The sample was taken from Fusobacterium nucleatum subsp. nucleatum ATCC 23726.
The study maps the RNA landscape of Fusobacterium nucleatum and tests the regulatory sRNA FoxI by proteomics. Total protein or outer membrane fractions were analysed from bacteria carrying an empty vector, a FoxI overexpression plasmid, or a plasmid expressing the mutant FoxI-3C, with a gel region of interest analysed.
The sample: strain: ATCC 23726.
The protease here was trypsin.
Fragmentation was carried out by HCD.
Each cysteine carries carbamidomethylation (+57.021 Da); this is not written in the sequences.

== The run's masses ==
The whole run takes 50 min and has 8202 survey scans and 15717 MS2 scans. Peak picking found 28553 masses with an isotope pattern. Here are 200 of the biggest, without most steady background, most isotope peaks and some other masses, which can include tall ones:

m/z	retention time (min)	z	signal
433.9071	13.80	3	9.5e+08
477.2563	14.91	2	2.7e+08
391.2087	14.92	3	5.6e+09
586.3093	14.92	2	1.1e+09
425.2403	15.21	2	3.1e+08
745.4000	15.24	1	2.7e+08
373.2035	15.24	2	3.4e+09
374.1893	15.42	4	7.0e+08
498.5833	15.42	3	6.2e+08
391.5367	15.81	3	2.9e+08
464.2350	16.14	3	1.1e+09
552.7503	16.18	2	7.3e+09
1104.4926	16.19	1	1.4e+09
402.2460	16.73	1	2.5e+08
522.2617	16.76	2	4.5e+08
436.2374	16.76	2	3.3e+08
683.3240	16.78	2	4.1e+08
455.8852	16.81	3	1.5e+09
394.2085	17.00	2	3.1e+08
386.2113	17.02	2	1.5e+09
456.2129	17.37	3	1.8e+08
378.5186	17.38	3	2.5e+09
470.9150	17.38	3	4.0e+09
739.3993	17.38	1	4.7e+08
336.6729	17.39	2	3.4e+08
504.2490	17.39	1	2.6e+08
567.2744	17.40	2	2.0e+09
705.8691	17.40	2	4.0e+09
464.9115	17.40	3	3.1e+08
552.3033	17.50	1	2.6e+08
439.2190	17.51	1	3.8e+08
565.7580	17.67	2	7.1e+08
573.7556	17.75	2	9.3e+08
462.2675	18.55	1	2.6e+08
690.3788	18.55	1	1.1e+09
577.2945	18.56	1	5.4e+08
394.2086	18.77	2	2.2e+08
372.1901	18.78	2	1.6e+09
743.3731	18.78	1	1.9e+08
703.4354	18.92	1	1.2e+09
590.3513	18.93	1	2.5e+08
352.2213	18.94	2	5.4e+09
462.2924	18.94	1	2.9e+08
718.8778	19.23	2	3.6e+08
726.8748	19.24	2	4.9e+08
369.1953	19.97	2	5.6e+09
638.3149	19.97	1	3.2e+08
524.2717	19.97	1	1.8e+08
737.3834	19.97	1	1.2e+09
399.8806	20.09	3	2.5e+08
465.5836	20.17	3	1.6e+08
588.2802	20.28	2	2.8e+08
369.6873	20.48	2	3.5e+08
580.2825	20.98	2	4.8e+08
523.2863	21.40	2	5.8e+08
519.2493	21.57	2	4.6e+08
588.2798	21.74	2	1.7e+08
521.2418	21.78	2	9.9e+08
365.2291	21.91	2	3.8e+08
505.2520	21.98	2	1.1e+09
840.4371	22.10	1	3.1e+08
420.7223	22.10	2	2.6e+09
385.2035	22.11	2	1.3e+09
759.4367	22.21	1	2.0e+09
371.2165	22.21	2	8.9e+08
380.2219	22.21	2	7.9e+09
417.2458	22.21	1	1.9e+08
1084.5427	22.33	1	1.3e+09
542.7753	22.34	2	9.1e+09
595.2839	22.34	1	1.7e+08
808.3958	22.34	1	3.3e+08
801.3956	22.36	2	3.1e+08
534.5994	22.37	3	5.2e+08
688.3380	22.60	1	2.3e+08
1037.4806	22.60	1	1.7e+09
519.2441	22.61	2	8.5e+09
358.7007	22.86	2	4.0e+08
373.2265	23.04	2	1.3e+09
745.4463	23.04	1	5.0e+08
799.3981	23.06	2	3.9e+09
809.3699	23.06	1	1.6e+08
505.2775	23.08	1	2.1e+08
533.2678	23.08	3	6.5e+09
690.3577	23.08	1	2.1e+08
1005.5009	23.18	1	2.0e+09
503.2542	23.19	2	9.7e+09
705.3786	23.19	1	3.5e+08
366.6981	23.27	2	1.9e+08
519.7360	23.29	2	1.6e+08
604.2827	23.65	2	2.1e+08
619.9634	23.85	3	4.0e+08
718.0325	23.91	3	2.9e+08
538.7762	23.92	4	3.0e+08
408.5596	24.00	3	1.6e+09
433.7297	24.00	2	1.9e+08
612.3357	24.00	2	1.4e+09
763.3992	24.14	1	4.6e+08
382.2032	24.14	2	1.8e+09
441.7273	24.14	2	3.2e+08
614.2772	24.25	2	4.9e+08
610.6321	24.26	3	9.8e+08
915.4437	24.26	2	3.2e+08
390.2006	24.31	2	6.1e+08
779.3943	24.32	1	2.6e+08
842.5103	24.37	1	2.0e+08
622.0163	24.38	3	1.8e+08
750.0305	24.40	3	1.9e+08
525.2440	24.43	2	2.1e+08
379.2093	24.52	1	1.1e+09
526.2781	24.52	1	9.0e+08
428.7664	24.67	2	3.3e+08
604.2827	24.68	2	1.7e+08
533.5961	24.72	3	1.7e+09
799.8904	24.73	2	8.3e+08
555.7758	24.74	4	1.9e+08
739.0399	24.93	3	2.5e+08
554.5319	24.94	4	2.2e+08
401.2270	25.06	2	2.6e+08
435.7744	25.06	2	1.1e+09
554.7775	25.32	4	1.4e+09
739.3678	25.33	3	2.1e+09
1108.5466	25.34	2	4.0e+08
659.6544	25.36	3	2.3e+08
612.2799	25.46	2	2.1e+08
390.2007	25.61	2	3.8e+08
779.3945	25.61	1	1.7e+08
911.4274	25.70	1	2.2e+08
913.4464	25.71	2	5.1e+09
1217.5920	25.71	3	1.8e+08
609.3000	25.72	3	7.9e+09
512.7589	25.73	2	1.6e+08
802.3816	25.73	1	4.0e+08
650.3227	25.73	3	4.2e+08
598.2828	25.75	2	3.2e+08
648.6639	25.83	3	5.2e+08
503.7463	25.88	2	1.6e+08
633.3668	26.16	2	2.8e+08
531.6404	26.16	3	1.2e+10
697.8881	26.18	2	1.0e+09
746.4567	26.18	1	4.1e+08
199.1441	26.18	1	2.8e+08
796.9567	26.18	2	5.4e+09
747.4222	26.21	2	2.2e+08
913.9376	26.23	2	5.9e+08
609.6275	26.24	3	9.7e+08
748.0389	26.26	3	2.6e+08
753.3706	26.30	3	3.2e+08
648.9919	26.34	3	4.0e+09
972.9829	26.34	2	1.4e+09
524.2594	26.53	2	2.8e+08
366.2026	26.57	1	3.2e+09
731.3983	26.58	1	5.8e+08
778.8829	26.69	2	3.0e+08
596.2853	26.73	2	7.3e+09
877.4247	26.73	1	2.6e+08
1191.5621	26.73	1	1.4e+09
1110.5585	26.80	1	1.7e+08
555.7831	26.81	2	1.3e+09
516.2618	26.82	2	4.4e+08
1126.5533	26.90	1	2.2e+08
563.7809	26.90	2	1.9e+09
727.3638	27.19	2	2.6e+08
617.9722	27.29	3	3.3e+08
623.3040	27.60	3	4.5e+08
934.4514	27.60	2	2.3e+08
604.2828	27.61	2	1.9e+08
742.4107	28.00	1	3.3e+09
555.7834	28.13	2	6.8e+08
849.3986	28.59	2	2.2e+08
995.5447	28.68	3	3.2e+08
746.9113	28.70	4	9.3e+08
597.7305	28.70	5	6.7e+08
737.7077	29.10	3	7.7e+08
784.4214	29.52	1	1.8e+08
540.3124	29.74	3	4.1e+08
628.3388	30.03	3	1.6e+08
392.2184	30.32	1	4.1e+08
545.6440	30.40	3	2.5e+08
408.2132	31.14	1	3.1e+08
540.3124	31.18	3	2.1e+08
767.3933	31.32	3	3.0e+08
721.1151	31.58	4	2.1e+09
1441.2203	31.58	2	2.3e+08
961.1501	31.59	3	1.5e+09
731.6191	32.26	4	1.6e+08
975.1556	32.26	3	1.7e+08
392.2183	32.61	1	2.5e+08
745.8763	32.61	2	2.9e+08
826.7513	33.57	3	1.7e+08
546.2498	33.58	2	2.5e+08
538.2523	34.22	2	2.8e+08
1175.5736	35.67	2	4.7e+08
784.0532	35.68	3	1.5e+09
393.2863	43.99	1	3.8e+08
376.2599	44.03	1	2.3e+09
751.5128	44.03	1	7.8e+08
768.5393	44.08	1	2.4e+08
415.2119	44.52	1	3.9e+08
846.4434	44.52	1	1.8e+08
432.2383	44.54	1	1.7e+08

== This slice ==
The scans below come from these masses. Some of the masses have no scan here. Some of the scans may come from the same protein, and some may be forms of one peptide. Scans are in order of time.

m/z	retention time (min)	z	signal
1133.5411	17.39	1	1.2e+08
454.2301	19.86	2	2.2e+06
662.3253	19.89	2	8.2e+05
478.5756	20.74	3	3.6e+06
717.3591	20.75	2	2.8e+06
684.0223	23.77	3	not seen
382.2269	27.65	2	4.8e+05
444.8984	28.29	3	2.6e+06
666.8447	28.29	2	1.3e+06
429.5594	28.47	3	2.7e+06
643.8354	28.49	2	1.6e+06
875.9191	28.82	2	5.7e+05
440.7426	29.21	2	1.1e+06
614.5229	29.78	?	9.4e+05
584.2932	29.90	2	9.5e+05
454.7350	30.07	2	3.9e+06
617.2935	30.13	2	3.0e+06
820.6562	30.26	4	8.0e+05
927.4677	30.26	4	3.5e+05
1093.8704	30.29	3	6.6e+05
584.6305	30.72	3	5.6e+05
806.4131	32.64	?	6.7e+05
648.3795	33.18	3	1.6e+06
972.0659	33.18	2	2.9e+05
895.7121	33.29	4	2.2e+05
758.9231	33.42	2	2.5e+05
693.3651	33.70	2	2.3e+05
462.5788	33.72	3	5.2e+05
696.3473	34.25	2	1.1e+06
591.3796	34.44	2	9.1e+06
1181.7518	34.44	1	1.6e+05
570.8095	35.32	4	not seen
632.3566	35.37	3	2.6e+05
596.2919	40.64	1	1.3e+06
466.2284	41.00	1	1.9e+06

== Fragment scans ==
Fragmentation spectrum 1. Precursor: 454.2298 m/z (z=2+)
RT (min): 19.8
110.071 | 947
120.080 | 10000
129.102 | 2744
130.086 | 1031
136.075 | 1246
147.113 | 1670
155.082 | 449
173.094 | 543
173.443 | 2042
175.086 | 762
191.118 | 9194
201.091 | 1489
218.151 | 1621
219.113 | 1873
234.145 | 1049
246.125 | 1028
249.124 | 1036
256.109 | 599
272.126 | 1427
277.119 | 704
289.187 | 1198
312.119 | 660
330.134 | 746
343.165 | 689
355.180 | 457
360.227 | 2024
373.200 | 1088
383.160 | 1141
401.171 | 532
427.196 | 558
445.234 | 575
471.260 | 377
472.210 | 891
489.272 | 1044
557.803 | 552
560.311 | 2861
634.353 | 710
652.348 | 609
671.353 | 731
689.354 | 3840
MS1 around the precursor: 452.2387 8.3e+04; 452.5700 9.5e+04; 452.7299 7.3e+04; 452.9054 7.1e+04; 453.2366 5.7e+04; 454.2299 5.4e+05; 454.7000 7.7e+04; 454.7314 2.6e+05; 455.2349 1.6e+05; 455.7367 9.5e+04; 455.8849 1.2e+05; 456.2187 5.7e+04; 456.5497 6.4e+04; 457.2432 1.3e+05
Peak identities:
147.11 → y1 +K
218.15 → y2 +A
289.19 → y3 +A
360.23 → y4 +A
489.27 → y5 +E
560.31 → y6 +A
689.35 → y7 +E
219.11 → b2 +AF
129.10 → y1-H2O
130.09 → y1-NH3
471.26 → y5-H2O
191.12 → a2
249.12 → int. FE-CO
272.13 → int. AEA
277.12 → int. FE
312.12 → int. EAE-H2O
330.13 → int. EAE
343.17 → int. AEAA
401.17 → int. EAEA
120.08 → F immonium
Proposed sequence: AFEAEAAAK
Assignment confidence: almost certain
Alternatives: none
From: D-galactose/methyl-galactoside binding periplasmic protein MglB (mglB, D5RD12)

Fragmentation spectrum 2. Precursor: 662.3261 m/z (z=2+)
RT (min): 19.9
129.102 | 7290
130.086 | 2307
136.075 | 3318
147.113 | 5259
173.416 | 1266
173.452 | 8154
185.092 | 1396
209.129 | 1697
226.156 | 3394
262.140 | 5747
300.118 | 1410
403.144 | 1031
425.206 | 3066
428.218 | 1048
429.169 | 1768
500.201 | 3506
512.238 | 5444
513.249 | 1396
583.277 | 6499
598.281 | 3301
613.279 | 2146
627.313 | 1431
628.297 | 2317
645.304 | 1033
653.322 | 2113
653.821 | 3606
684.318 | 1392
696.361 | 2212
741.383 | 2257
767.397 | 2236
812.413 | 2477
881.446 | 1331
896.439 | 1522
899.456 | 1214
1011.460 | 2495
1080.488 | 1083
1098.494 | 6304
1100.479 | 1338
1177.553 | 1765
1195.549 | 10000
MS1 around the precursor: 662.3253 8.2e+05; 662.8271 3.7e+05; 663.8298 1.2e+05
Peak identities:
147.11 → y1 +K
262.14 → y2 +D
425.21 → y3 +Y
512.24 → y4 +S
583.28 → y5 +A
696.36 → y6 +I
767.40 → y7 +A
896.44 → y8 +E
1011.46 → y9 +D
1098.49 → y10 +S
1195.55 → y11 +P
598.28 → y11^2
226.16 → b2 +KP
428.22 → b4 +SD
628.30 → b6 +EA
741.38 → b7 +I
812.41 → b8 +A
899.46 → b9 +S
1177.55 → b11 +YD
129.10 → y1-H2O
130.09 → y1-NH3
1080.49 → y10-H2O
209.13 → b2-NH3
881.45 → b9-H2O
653.32 → prec-H2O^2
653.82 → prec-NH3^2
185.09 → int. PS
300.12 → int. PSD
500.20 → int. PSDEA
136.08 → Y immonium
Proposed sequence: KPSDEAIASYDK
Assignment confidence: almost certain
Alternatives: none
From: D-galactose/methyl-galactoside binding periplasmic protein MglB (mglB, D5RD12)

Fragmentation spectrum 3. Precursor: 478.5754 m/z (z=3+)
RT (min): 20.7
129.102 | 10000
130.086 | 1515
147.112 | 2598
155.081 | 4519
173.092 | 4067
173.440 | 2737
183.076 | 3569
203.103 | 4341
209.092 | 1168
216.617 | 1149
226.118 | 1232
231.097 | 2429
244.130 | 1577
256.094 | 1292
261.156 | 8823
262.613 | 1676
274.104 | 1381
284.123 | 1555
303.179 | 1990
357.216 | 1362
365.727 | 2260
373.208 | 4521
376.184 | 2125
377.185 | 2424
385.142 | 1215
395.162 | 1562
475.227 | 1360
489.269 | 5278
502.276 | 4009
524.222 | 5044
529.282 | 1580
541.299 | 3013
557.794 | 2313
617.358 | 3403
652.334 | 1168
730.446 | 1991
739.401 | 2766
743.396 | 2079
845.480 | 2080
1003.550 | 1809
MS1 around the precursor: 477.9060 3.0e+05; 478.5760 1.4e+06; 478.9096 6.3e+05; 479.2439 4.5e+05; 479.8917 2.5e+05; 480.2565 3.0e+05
Peak identities:
147.11 → y1 +K
261.16 → y2 +N
376.18 → y3 +D
489.27 → y4 +L
617.36 → y5 +K
730.45 → y6 +L
365.73 → y6^2
845.48 → y7 +D
1003.55 → y9 +GT
502.28 → y9^2
129.10 → y1-H2O
130.09 → y1-NH3
244.13 → y2-NH3
357.22 → y6-NH3^2
557.79 → y10-H2O^2
183.08 → b2-H2O
284.12 → b3-H2O
173.09 → a2
203.10 → int. TE-CO
231.10 → int. TE
256.09 → int. GTD-H2O
274.10 → int. GTD
Proposed sequence: EATEGTDLKLDNK
Assignment confidence: almost certain
Alternatives: none
From: D-galactose/methyl-galactoside binding periplasmic protein MglB (mglB, D5RD12)

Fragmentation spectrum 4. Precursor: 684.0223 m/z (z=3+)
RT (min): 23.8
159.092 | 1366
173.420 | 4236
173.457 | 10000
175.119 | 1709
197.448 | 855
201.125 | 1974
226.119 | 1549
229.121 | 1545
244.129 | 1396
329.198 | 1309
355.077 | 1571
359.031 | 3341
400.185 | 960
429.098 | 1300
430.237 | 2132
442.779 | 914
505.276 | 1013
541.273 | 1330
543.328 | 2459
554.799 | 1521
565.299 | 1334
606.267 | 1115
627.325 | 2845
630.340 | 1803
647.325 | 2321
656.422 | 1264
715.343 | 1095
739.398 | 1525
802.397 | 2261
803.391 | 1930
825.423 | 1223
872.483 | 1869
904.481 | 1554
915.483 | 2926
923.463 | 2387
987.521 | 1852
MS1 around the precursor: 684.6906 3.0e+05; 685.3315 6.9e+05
Peak identities:
175.12 → y1 +R
329.20 → y3 +PG
430.24 → y4 +T
543.33 → y5 +I
872.48 → y8 +SEI
987.52 → y9 +D
244.13 → b2 +DK
226.12 → b2-H2O
802.40 → b8-H2O
803.39 → b8-NH3
Proposed sequence: DKGTGVYVDKDSEIITPGR
Assignment confidence: highly likely
Alternatives: none
From: Autotransporter domain-containing protein (HMPREF0397_1414, D5RDX9)

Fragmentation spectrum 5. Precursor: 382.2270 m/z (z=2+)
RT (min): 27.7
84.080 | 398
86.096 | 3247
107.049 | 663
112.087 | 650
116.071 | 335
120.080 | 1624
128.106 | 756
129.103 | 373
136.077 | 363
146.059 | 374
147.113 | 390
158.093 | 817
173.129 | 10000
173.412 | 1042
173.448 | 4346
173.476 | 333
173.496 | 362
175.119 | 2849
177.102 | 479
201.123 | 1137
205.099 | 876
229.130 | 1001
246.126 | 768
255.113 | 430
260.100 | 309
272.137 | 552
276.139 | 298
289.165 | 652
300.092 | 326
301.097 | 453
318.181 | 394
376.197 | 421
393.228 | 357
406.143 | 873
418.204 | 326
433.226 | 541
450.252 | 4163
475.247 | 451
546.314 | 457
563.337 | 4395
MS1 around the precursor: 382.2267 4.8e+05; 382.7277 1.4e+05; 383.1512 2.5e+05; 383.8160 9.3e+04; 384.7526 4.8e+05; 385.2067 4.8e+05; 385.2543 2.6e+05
Peak identities:
175.12 → y1 +R
393.23 → y3 +FA
450.25 → y4 +G
563.34 → y5 +I
201.12 → b2 +SI
158.09 → y1-NH3
229.13 → y2-NH3
376.20 → y3-NH3
433.23 → y4-NH3
546.31 → y5-NH3
173.13 → a2
177.10 → int. GF-CO
205.10 → int. GF
276.14 → int. GFA
86.10 → L/I immonium
112.09 → R-NH3 immonium
120.08 → F immonium
Proposed sequence: SIIGFAR
Assignment confidence: highly likely
Alternatives: none
From: Autotransporter domain-containing protein (HMPREF0397_1414, D5RDX9)

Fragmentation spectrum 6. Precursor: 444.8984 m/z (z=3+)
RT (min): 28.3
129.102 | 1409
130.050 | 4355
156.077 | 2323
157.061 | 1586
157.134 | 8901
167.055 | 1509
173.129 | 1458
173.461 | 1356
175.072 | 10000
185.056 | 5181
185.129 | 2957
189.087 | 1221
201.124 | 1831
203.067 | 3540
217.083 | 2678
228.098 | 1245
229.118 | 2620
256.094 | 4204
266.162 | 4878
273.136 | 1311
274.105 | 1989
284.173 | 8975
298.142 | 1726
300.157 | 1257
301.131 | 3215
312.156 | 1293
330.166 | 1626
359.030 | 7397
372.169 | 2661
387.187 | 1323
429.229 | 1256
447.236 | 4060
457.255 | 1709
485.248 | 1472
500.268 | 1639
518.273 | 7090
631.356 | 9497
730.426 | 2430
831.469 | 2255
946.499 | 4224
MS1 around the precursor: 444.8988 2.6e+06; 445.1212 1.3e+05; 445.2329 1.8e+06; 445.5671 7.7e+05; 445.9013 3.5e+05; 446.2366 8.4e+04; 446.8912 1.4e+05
Peak identities:
284.17 → y2 +HK
447.24 → y3 +Y
518.27 → y4 +A
631.36 → y5 +L
730.43 → y6 +V
831.47 → y7 +T
946.50 → y8 +D
203.07 → b2 +DS
274.11 → b3 +A
387.19 → b4 +I
129.10 → y1-H2O
266.16 → y2-H2O
185.06 → b2-H2O
256.09 → b3-H2O
175.07 → a2
157.13 → int. AI-CO
173.13 → int. TV-CO
185.13 → int. AI
189.09 → int. DT-CO
201.12 → int. TV
217.08 → int. DT
229.12 → int. ID
273.14 → int. YH-CO
300.16 → int. AID
301.13 → int. YH
312.16 → int. IDT-H2O
330.17 → int. IDT
372.17 → int. AYH
485.25 → int. LAYH
Proposed sequence: DSAIDTVLAYHK
Assignment confidence: almost certain
Alternatives: none
From: Autotransporter beta-domain protein (HMPREF0397_1762, D5REX7)

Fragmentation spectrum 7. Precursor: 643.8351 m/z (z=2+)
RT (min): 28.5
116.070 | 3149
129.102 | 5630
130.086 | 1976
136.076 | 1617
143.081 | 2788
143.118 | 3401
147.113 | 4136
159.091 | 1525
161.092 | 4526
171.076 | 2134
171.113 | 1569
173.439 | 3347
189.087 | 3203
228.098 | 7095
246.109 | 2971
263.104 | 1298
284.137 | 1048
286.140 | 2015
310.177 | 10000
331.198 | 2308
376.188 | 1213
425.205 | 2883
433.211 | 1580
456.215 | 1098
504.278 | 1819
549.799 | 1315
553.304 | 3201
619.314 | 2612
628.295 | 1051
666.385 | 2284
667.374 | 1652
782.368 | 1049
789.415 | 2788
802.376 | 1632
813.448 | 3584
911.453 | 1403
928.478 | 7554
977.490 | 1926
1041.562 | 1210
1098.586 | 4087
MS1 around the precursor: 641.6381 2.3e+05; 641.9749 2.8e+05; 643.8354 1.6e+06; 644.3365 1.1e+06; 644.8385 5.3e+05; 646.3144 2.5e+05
Peak identities:
147.11 → y1 +K
310.18 → y2 +Y
425.21 → y3 +D
553.30 → y4 +K
666.39 → y5 +L
813.45 → y6 +F
928.48 → y7 +D
1041.56 → y8 +I
1098.59 → y9 +G
549.80 → y9^2
189.09 → b2 +ST
246.11 → b3 +G
977.49 → b9
129.10 → y1-H2O
130.09 → y1-NH3
911.45 → y7-NH3
171.08 → b2-H2O
228.10 → b3-H2O
456.22 → b5-H2O
161.09 → a2
143.12 → int. GI-CO
171.11 → int. GI
263.10 → int. DF
286.14 → int. GID
376.19 → int. IDF
433.21 → int. GIDF
136.08 → Y immonium
Proposed sequence: STGIDFLKDYK
Assignment confidence: almost certain
Alternatives: none
From: Autotransporter beta-domain protein (HMPREF0397_1762, D5REX7)

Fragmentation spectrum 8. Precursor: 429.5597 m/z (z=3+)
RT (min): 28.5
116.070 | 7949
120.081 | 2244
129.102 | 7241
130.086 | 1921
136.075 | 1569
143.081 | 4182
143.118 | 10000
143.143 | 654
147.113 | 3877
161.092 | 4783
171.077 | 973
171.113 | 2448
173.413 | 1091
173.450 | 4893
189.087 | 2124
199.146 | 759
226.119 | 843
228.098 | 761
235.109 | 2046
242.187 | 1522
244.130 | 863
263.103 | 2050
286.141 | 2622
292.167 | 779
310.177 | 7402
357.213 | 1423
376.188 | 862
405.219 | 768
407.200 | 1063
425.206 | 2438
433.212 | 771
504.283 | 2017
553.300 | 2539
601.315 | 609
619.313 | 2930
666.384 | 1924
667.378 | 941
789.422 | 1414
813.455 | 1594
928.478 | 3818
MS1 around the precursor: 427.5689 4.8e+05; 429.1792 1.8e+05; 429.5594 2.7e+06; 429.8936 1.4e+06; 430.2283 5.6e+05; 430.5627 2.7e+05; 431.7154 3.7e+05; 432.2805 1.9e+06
The same neutral mass as scan 7, in a different charge state and at about the same time. Recurring here: that scan's b2, y1, y2, y3, y4, y5, y6 and y7.
Peak identities:
147.11 → y1 +K
310.18 → y2 +Y
425.21 → y3 +D
553.30 → y4 +K
666.38 → y5 +L
813.46 → y6 +F
928.48 → y7 +D
189.09 → b2 +ST
129.10 → y1-H2O
130.09 → y1-NH3
292.17 → y2-H2O
407.20 → y3-H2O
171.08 → b2-H2O
228.10 → b3-H2O
161.09 → a2
286.14 → int. GID
357.21 → int. LKD
376.19 → int. IDF
433.21 → int. GIDF
504.28 → int. DFLK
120.08 → F immonium
136.08 → Y immonium
Proposed sequence: STGIDFLKDYK
Assignment confidence: almost certain
Alternatives: none
From: Autotransporter beta-domain protein (HMPREF0397_1762, D5REX7)

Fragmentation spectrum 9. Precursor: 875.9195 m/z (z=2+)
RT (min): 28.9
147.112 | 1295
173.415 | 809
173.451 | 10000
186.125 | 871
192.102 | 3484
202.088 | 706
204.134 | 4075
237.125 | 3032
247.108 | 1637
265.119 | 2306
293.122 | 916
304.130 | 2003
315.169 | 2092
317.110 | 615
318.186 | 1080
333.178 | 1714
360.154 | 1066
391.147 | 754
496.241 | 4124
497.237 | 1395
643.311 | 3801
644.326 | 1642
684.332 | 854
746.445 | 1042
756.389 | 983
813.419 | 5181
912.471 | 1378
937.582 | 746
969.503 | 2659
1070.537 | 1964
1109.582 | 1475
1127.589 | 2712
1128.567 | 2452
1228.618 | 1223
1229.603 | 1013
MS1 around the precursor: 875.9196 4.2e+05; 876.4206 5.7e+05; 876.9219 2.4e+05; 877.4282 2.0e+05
Peak identities:
147.11 → y1 +K
204.13 → y2 +G
333.18 → y3 +E
496.24 → y4 +Y
643.31 → y5 +F
756.39 → y6 +L
813.42 → y7 +G
912.47 → y8 +V
969.50 → y9 +G
1070.54 → y10 +T
1127.59 → y11 +G
1228.62 → y12 +T
265.12 → b2 +YT
186.13 → y2-H2O
315.17 → y3-H2O
1109.58 → y11-H2O
247.11 → b2-H2O
304.13 → b3-H2O
237.13 → a2
360.15 → int. TGSN
Proposed sequence: YTGSNTGTGVGLFYEGK
Assignment confidence: almost certain
Alternatives: none
From: Autotransporter domain-containing protein (HMPREF0397_1414, D5RDX9)

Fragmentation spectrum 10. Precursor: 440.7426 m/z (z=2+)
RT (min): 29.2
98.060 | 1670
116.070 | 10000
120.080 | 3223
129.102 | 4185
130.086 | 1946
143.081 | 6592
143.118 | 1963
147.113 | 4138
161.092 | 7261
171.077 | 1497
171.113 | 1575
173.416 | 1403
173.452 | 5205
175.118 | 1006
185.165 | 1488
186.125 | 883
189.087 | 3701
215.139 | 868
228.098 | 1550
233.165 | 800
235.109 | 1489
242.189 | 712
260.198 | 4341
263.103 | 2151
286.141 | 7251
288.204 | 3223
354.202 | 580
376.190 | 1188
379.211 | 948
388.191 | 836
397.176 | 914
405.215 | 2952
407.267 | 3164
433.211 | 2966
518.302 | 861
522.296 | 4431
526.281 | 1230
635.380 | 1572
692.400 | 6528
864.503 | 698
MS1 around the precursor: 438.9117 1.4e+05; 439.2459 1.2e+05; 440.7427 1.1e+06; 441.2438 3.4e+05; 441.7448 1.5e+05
Compared with scan 7, the neutral mass is about 406.19 Da lighter. Recurring here: scan 7's b2 and y1. Moved by the same mass: that scan's y5 to 260.20 (y2 here), y6 to 407.27 (y3 here), y7 to 522.30 (y4 here), y8 to 635.38 (y5 here), y9 to 692.40 (y6 here).
Peak identities:
147.11 → y1 +K
260.20 → y2 +L
407.27 → y3 +F
522.30 → y4 +D
635.38 → y5 +I
692.40 → y6 +G
189.09 → b2 +ST
129.10 → y1-H2O
130.09 → y1-NH3
242.19 → y2-H2O
171.08 → b2-H2O
228.10 → b3-H2O
161.09 → a2
286.14 → int. GID
376.19 → int. IDF
433.21 → int. GIDF
120.08 → F immonium
Proposed sequence: STGIDFLK
Assignment confidence: almost certain
Alternatives: none
From: Autotransporter beta-domain protein (HMPREF0397_1762, D5REX7)

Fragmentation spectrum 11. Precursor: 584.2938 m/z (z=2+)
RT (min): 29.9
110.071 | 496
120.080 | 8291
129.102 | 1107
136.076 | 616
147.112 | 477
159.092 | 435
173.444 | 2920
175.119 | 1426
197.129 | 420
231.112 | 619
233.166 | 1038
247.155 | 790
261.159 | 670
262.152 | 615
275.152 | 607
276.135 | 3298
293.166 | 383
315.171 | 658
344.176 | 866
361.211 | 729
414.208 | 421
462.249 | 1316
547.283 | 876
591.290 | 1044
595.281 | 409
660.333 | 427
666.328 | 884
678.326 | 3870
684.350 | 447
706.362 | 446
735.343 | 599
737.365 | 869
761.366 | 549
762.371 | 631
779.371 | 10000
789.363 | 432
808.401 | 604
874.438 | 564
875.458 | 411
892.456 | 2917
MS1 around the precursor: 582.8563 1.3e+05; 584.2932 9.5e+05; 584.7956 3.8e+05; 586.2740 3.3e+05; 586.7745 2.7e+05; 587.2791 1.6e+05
Peak identities:
175.12 → y1 +R
462.25 → y3 +TW
591.29 → y4 +E
678.33 → y5 +S
779.37 → y6 +T
892.46 → y7 +L
276.14 → b3 +AGF
344.18 → y2-NH3
761.37 → y6-H2O
874.44 → y7-H2O
233.17 → int. FL-CO
261.16 → int. FL
120.08 → F immonium
159.09 → W immonium
Proposed sequence: AGFLTSETWR
Assignment confidence: almost certain
Alternatives: none
From: Autotransporter domain-containing protein (HMPREF0397_1414, D5RDX9)

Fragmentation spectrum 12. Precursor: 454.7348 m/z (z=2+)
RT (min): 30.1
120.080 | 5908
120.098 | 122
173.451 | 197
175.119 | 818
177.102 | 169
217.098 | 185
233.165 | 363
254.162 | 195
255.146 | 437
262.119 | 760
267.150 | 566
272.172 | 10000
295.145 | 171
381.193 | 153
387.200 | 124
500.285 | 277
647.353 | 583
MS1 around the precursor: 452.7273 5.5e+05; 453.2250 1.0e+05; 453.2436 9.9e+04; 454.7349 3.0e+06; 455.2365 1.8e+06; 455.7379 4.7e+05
Peak identities:
175.12 → y1 +R
272.17 → y2 +P
387.20 → y3 +D
500.29 → y4 +I
647.35 → y5 +F
262.12 → b3 +GGF
254.16 → y2-H2O
255.15 → y2-NH3
267.15 → int. FF-CO
295.15 → int. FF
120.08 → F immonium
Proposed sequence: GGFFIDPR
Assignment confidence: almost certain
Alternatives: none
From: Autotransporter beta-domain protein (HMPREF0397_1762, D5REX7)

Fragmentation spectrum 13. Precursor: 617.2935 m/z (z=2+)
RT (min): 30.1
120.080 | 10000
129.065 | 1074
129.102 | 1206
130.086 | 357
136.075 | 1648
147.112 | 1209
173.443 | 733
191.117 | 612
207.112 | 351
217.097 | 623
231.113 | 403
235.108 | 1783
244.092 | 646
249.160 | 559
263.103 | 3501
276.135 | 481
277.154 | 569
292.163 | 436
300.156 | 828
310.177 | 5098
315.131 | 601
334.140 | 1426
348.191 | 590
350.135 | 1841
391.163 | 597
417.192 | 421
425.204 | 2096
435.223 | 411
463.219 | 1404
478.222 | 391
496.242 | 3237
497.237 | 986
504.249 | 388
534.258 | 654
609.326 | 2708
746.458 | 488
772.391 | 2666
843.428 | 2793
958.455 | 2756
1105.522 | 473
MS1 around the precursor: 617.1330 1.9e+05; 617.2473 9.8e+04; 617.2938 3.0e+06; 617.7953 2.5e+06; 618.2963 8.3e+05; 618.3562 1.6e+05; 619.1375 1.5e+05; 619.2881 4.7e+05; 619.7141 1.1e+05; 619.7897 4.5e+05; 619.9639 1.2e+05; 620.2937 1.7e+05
Peak identities:
147.11 → y1 +K
310.18 → y2 +Y
425.20 → y3 +D
496.24 → y4 +A
609.33 → y5 +I
772.39 → y6 +Y
843.43 → y7 +A
958.46 → y8 +D
1105.52 → y9 +F
129.07 → b2 +GA
276.14 → b3 +F
391.16 → b4 +D
129.10 → y1-H2O
130.09 → y1-NH3
207.11 → int. AY-CO
235.11 → int. AY
249.16 → int. YI-CO
263.10 → int. FD
277.15 → int. YI
300.16 → int. IAD
334.14 → int. AFD
348.19 → int. AYI
350.14 → int. DAY
463.22 → int. DAYI
120.08 → F immonium
136.08 → Y immonium
Proposed sequence: GAFDAYIADYK
Assignment confidence: almost certain
Alternatives: none
From: Autotransporter beta-domain protein (HMPREF0397_1762, D5REX7)

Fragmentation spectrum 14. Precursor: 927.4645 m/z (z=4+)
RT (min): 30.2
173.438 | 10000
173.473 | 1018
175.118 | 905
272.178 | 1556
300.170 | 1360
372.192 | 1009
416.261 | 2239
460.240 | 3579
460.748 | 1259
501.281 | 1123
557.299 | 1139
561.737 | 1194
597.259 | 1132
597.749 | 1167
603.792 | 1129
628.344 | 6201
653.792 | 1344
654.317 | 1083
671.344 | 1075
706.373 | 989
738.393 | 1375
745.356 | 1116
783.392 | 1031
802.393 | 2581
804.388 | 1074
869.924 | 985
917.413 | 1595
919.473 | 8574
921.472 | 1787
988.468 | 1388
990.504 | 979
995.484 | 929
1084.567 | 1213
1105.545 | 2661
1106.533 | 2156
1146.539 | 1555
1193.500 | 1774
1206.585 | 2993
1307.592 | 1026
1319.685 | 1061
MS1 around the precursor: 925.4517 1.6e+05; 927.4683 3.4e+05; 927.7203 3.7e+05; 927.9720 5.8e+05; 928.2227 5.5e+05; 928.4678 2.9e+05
Peak identities:
175.12 → y1 +R
416.26 → y4 +AVA
628.34 → y6 +PD
919.47 → y9 +PGH
460.24 → y9^2
1105.55 → y11 +GE
1206.59 → y12 +T
603.79 → y12^2
1319.69 → y13 +L
783.39 → y15^2 +VM[Oxidation]
300.17 → b2 +LW
557.30 → b4 +KE
671.34 → b5 +N
654.32 → b5-NH3
272.18 → a2
Proposed sequence: LWKENPDLDLNKDGVIQYVM[Oxidation]LTGEPGHPDAVAR
Assignment confidence: highly likely
Alternatives: none
From: D-galactose/methyl-galactoside binding periplasmic protein MglB (mglB, D5RD12)

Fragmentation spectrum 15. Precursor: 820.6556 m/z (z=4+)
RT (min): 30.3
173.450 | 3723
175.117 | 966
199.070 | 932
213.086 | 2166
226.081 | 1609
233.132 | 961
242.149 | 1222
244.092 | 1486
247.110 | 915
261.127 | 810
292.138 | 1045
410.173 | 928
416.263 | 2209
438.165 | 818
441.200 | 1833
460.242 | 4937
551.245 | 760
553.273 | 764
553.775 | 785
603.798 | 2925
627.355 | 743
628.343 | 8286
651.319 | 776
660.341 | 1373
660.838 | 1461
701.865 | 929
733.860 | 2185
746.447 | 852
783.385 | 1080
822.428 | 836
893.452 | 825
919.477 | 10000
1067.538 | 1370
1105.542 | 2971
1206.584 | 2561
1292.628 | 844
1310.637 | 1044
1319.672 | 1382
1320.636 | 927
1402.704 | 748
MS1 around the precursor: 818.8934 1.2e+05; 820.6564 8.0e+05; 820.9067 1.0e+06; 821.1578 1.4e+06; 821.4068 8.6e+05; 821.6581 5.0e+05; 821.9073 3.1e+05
Relative to scan 14, the neutral mass is about 427.24 Da lighter. Shared peaks include that scan's y6, y9, y9^2, y11, y12, y12^2, y13 and y15^2.
Peak identities:
175.12 → y1 +R
416.26 → y4 +AVA
628.34 → y6 +PD
822.43 → y8 +GH
919.48 → y9 +P
460.24 → y9^2
1105.54 → y11 +GE
553.27 → y11^2
1206.58 → y12 +T
603.80 → y12^2
1319.67 → y13 +L
660.34 → y13^2
733.86 → y14^2 +M[Oxidation]
783.39 → y15^2 +V
244.09 → b2 +EN
1310.64 → b12
1402.70 → y14-CH4SO
226.08 → b2-H2O
438.17 → b4-H2O
551.25 → b5-H2O
1292.63 → b12-H2O
213.09 → int. PD
233.13 → int. M[Oxidation]L-CO
242.15 → int. IQ
247.11 → int. VM[Oxidation]
261.13 → int. M[Oxidation]L
410.17 → int. YVM[Oxidation]
441.20 → int. PDLD
553.78 → y11^2 M+1
660.84 → y13^2 M+1
Proposed sequence: ENPDLDLNKDGVIQYVM[Oxidation]LTGEPGHPDAVAR
Assignment confidence: highly likely
Alternatives: none
From: D-galactose/methyl-galactoside binding periplasmic protein MglB (mglB, D5RD12)

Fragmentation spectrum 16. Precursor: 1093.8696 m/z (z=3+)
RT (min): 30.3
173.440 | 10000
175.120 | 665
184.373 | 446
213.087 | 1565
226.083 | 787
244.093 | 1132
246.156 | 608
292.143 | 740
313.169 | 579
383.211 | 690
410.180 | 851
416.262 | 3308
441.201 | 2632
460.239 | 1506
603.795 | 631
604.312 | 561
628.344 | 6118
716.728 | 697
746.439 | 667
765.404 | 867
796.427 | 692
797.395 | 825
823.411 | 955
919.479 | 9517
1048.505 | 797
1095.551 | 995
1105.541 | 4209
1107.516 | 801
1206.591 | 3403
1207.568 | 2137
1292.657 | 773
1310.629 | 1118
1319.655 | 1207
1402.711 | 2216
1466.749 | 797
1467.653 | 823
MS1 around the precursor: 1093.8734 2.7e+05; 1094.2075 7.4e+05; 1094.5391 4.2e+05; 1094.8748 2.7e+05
The same neutral mass as scan 15, in a different charge state and at about the same time. Recurring here: scan 15's y4, y6, y9, y9^2, y11, y12, y12^2 and y13.
Peak identities:
175.12 → y1 +R
246.16 → y2 +A
416.26 → y4 +AV
628.34 → y6 +PD
765.40 → y7 +H
383.21 → y7^2
919.48 → y9 +PG
460.24 → y9^2
1048.51 → y10 +E
1105.54 → y11 +G
1206.59 → y12 +T
603.80 → y12^2
1319.66 → y13 +L
244.09 → b2 +EN
1310.63 → b12
1402.71 → y14-CH4SO
226.08 → b2-H2O
213.09 → int. PD
292.14 → int. PGH
441.20 → int. PDLD
Proposed sequence: ENPDLDLNKDGVIQYVM[Oxidation]LTGEPGHPDAVAR
Assignment confidence: highly likely
Alternatives: none
From: D-galactose/methyl-galactoside binding periplasmic protein MglB (mglB, D5RD12)

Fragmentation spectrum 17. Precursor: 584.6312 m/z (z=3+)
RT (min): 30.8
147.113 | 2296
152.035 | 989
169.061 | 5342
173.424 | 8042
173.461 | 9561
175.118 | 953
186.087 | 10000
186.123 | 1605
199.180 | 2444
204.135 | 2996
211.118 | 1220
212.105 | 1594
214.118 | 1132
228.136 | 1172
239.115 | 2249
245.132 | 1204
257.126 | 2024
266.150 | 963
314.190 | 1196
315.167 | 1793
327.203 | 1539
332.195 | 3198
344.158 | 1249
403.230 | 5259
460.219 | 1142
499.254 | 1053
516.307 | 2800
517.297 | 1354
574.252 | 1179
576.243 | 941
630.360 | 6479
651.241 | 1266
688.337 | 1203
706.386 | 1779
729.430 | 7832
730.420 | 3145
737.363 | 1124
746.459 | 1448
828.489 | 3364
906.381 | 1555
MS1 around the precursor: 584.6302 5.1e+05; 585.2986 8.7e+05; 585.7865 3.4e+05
Peak identities:
147.11 → y1 +K
204.14 → y2 +G
332.20 → y3 +Q
403.23 → y4 +A
516.31 → y5 +L
630.36 → y6 +N
729.43 → y7 +V
828.49 → y8 +V
186.09 → b2 +GQ
257.13 → b3 +A
344.16 → b4 +S
186.12 → y2-H2O
315.17 → y3-NH3
169.06 → b2-NH3
239.12 → b3-H2O
906.38 → b9-H2O
214.12 → int. VN
228.14 → int. NL
327.20 → int. VNL
Proposed sequence: GQASATFNM[Oxidation]VVNLAQGK
Assignment confidence: almost certain
Alternatives: none
From: D-galactose/methyl-galactoside binding periplasmic protein MglB (mglB, D5RD12)

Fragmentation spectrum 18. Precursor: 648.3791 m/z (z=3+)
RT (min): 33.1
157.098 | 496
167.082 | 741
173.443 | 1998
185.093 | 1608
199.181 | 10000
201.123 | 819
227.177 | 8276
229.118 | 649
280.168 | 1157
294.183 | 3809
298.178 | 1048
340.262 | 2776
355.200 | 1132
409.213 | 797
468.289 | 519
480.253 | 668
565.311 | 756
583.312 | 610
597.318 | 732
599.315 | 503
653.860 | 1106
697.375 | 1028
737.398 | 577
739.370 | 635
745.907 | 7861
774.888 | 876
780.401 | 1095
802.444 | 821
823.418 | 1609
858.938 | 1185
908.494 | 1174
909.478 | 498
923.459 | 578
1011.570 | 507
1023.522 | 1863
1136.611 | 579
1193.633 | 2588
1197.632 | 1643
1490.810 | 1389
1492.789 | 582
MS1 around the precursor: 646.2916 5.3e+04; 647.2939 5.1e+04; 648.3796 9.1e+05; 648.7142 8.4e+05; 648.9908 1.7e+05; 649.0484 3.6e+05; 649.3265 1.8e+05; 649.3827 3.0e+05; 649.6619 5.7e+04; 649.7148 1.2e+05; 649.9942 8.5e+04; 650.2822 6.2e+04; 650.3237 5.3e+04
Peak identities:
294.18 → y2 +FK
409.21 → y3 +D
480.25 → y4 +A
780.40 → y7 +SNV
908.49 → y8 +K
1023.52 → y9 +D
1136.61 → y10 +I
1193.63 → y11 +G
597.32 → y11^2
653.86 → y12^2 +I
697.38 → y13^2 +S
1490.81 → y14 +P
745.91 → y14^2
802.44 → y15^2 +I
227.18 → b2 +II
340.26 → b3 +L
737.40 → y14-NH3^2
199.18 → a2
157.10 → int. PS-CO
167.08 → int. PS-H2O
185.09 → int. PS
280.17 → int. IPS-H2O
298.18 → int. IPS
355.20 → int. PSIG
468.29 → int. PSIGI
583.31 → int. PSIGID
Proposed sequence: IILIPSIGIDKSNVADFK
Assignment confidence: almost certain
Alternatives: none
From: D-galactose/methyl-galactoside binding periplasmic protein MglB (mglB, D5RD12)

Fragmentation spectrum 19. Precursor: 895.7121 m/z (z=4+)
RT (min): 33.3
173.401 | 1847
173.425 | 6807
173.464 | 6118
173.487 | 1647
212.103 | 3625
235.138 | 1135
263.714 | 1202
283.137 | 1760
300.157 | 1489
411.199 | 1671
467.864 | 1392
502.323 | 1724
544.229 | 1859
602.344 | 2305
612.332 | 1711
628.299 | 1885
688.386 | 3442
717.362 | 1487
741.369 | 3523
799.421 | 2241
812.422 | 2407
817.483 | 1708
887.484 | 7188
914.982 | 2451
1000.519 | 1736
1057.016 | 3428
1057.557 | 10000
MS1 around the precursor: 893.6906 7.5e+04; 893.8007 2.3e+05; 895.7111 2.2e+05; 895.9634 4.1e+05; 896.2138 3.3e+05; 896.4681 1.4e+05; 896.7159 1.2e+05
Against scan 2, the neutral mass is about 2256.18 Da heavier. Recurring here: that scan's b6, b7 and b8.
Peak identities:
502.32 → y4
688.39 → y6 +GE
887.48 → y8 +AQ
628.30 → b6
741.37 → b7 +I
812.42 → b8 +A
1057.02 → b19^2
799.42 → y7-NH3
283.14 → int. PNA
300.16 → int. GEL
411.20 → int. PNAQ
Proposed sequence: KPSDEAIASYDKLFYVGIDPNAQGIAQGELIEK
Assignment confidence: about even
Alternatives: none
From: D-galactose/methyl-galactoside binding periplasmic protein MglB (mglB, D5RD12), if the peptide is right

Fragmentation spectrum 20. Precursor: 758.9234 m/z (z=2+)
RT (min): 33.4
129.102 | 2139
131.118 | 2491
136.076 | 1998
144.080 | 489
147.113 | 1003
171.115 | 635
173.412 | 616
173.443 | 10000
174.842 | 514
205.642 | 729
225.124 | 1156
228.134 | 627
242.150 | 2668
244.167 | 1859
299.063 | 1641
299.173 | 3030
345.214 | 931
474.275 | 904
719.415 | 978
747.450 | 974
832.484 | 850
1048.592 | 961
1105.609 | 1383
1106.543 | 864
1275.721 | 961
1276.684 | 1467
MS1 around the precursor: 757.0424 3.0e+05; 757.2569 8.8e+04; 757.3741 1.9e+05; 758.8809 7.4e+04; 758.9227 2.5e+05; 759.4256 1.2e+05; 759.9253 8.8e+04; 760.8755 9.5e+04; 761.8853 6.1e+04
Peak identities:
147.11 → y1 +K
244.17 → y2 +P
345.21 → y3 +T
719.42 → y6 +NIF
832.48 → y7 +I
1105.61 → y10 +GSE
242.15 → b2 +LQ
299.17 → b3 +G
129.10 → y1-H2O
474.28 → y4-H2O
225.12 → b2-NH3
228.13 → int. GLG
Proposed sequence: LQGLGSEINIFTPK
Assignment confidence: almost certain
Alternatives: none
From: Autotransporter domain-containing protein (HMPREF0397_1414, D5RDX9)

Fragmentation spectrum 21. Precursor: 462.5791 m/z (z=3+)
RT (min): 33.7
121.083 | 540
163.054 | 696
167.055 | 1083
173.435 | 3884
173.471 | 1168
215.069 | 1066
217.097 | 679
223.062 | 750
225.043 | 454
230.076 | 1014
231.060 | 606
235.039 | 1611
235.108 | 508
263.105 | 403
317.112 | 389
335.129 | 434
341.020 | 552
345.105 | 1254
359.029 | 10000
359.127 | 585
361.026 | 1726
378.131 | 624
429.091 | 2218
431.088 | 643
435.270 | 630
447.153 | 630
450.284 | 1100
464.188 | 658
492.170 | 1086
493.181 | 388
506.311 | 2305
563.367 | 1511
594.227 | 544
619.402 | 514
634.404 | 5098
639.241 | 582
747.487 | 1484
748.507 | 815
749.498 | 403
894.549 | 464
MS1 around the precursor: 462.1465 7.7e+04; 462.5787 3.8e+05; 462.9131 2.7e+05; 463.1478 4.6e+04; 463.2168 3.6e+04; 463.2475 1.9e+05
Peak identities:
450.28 → y3 +FRK
563.37 → y4 +L
634.40 → y5 +A
747.49 → y6 +I
894.55 → y7 +F
263.11 → b2 +FD
378.13 → b3 +D
492.17 → b4 +N
639.24 → b5 +F
235.11 → a2
345.11 → int. DDN
Proposed sequence: FDDNFIALFRK
Assignment confidence: almost certain
Alternatives: none
From: D-galactose/methyl-galactoside binding periplasmic protein MglB (mglB, D5RD12)

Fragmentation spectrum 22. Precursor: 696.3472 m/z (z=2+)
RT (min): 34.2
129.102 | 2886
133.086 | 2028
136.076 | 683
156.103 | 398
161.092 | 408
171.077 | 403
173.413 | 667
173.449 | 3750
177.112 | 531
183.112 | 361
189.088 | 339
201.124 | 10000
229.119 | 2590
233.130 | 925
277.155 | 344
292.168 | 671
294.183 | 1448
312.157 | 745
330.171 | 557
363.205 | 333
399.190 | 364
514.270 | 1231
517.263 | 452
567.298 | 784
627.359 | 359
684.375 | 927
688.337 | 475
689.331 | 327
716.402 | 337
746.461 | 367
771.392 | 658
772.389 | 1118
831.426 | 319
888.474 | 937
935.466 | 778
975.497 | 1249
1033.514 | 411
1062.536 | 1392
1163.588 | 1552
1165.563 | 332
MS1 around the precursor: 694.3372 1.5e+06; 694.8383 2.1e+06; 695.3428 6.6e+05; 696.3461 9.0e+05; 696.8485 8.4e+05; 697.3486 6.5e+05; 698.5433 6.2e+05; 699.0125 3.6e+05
Peak identities:
294.18 → y2 +KF
514.27 → y4 +GY
627.36 → y5 +L
684.38 → y6 +G
831.43 → y7 +F
888.47 → y8 +G
975.50 → y9 +S
1062.54 → y10 +S
1163.59 → y11 +T
229.12 → b2 +DI
330.17 → b3 +T
935.47 → b10
277.16 → y2-NH3
312.16 → b3-H2O
399.19 → b4-H2O
201.12 → a2
161.09 → int. TS-CO
171.08 → int. TS-H2O
189.09 → int. TS
292.17 → int. YK
136.08 → Y immonium
Proposed sequence: DITSSGFGLGYKF
Assignment confidence: highly likely
Alternatives: DITSSGFGIGYKF - less likely
From: Autotransporter beta-domain protein (HMPREF0397_1762, D5REX7)

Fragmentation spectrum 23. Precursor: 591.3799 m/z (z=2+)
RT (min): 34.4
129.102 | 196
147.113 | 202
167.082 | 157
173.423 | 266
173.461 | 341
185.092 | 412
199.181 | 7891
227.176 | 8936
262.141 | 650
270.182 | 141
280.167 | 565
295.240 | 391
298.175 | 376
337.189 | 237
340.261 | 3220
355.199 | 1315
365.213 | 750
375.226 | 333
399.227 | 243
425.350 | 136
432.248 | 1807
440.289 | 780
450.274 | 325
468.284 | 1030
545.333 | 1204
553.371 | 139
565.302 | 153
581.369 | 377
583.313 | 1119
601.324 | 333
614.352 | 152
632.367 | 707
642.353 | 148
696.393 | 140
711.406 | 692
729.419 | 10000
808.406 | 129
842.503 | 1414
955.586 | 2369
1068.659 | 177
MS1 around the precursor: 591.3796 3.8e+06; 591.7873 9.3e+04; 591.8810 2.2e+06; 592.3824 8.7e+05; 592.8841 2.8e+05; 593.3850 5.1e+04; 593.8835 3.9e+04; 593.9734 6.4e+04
Relative to scan 18, the neutral mass is about 761.37 Da lighter. The peaks in common include scan 18's b2 and b3. Shifted by that mass, divided by the ion's charge: scan 18's y14^2 to 365.21 (y7^2 here).
Peak identities:
147.11 → y1 +K
262.14 → y2 +D
375.23 → y3 +I
432.25 → y4 +G
545.33 → y5 +I
632.37 → y6 +S
729.42 → y7 +P
365.21 → y7^2
842.50 → y8 +I
955.59 → y9 +L
227.18 → b2 +II
340.26 → b3 +L
129.10 → y1-H2O
614.35 → y6-H2O
711.41 → y7-H2O
199.18 → a2
167.08 → int. PS-H2O
185.09 → int. PS
280.17 → int. IPS-H2O
298.18 → int. IPS
355.20 → int. PSIG
399.23 → int. IGID
468.28 → int. PSIGI
583.31 → int. PSIGID
Proposed sequence: IILIPSIGIDK
Assignment confidence: almost certain
Alternatives: none
From: D-galactose/methyl-galactoside binding periplasmic protein MglB (mglB, D5RD12)

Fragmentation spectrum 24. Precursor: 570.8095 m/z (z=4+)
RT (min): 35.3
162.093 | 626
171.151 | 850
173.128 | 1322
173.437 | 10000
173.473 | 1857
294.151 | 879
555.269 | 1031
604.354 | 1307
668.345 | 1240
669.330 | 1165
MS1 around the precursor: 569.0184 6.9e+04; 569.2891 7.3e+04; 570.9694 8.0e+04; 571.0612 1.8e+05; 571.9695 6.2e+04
Peak identities:
294.15 → y2 +M[Oxidation]K
555.27 → y4 +NF
668.35 → y5 +L
173.13 → a2
Proposed sequence: SIEKNELDKELSLILNFM[Oxidation]K
Assignment confidence: about even
Alternatives: none
From: Uncharacterized protein (HMPREF0397_0275, D5RAP0), if the peptide is right

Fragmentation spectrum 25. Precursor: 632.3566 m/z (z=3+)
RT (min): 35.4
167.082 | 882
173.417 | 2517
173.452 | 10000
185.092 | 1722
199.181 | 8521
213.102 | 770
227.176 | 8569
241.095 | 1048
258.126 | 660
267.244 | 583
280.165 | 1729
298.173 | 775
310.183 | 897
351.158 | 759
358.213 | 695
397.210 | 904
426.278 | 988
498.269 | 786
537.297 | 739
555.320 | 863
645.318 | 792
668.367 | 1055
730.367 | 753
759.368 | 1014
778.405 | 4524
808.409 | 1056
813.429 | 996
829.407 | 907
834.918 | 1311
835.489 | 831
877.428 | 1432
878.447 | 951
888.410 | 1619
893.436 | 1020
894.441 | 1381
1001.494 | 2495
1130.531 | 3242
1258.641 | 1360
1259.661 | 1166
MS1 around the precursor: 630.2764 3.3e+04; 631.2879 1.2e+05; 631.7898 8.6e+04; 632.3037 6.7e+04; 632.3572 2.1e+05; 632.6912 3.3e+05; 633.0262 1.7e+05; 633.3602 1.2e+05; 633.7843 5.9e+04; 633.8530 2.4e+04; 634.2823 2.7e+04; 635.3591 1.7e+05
Peak identities:
397.21 → y3 +SYK
645.32 → y5 +FT
759.37 → y6 +N
888.41 → y7 +E
1001.49 → y8 +I
1130.53 → y9 +E
1258.64 → y10 +K
778.41 → y13^2 +PSL
227.18 → b2 +IL
199.18 → a2
167.08 → int. PS-H2O
185.09 → int. PS
Proposed sequence: ILIPSLKEIENFTSYK
Assignment confidence: almost certain
Alternatives: none
From: Uncharacterized protein (HMPREF0397_0275, D5RAP0)

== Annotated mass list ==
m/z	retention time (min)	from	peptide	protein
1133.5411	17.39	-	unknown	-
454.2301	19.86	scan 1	AFEAEAAAK	mglB
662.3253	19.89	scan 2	KPSDEAIASYDK	mglB
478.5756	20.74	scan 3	EATEGTDLKLDNK	mglB
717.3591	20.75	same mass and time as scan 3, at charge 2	EATEGTDLKLDNK	mglB
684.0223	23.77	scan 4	DKGTGVYVDKDSEIITPGR	Autotransporter domain-containing protein (D5RDX9)
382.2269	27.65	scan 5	SIIGFAR	Autotransporter domain-containing protein (D5RDX9)
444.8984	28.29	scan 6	DSAIDTVLAYHK	Autotransporter beta-domain protein (D5REX7)
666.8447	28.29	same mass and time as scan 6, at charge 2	DSAIDTVLAYHK	Autotransporter beta-domain protein (D5REX7)
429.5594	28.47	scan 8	STGIDFLKDYK	Autotransporter beta-domain protein (D5REX7)
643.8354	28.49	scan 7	STGIDFLKDYK	Autotransporter beta-domain protein (D5REX7)
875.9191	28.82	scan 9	YTGSNTGTGVGLFYEGK	Autotransporter domain-containing protein (D5RDX9)
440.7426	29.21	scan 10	STGIDFLK	Autotransporter beta-domain protein (D5REX7)
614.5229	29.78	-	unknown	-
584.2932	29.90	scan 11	AGFLTSETWR	Autotransporter domain-containing protein (D5RDX9)
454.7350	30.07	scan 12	GGFFIDPR	Autotransporter beta-domain protein (D5REX7)
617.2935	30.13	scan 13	GAFDAYIADYK	Autotransporter beta-domain protein (D5REX7)
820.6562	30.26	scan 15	ENPDLDLNKDGVIQYVM[Oxidation]LTGEPGHPDAVAR	mglB
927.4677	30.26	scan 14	LWKENPDLDLNKDGVIQYVM[Oxidation]LTGEPGHPDAVAR	mglB
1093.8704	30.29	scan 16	ENPDLDLNKDGVIQYVM[Oxidation]LTGEPGHPDAVAR	mglB
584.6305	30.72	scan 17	GQASATFNM[Oxidation]VVNLAQGK	mglB
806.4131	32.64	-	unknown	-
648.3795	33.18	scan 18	IILIPSIGIDKSNVADFK	mglB
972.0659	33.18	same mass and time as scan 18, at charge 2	IILIPSIGIDKSNVADFK	mglB
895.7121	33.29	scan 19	KPSDEAIASYDKLFYVGIDPNAQGIAQGELIEK (uncertain)	mglB, if the peptide is right
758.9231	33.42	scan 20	LQGLGSEINIFTPK	Autotransporter domain-containing protein (D5RDX9)
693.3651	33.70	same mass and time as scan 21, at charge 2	FDDNFIALFRK	mglB
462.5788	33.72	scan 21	FDDNFIALFRK	mglB
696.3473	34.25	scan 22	DITSSGFGLGYKF	Autotransporter beta-domain protein (D5REX7)
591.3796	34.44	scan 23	IILIPSIGIDK	mglB
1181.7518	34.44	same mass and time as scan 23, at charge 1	IILIPSIGIDK	mglB
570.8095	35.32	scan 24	SIEKNELDKELSLILNFM[Oxidation]K (uncertain)	Uncharacterized protein (D5RAP0), if the peptide is right
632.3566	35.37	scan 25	ILIPSLKEIENFTSYK	Uncharacterized protein (D5RAP0)
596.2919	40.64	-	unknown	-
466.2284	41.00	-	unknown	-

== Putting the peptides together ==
- Scans 1, 2, 3, 14, 15, 16, 17, 18, 21 and 23: 9 peptides of D-galactose/methyl-galactoside binding periplasmic protein MglB (mglB, D5RD12). These scans cover residues 46-65, 128-139, 161-193 and 294-341 of its 341 residues. Scan 19 may belong here too.
- Scans 4, 5, 9, 11 and 20: 5 peptides of Autotransporter domain-containing protein (HMPREF0397_1414, D5RDX9). These scans cover residues 441-450, 832-845, 882-888, 1364-1382 and 1388-1404 of its 2072 residues.
- Scans 6, 7, 8, 10, 12, 13 and 22: 6 peptides of Autotransporter beta-domain protein (HMPREF0397_1762, D5REX7). These scans cover residues 1175-1182, 1192-1213, 1237-1248 and 1489-1501 of its 1501 residues.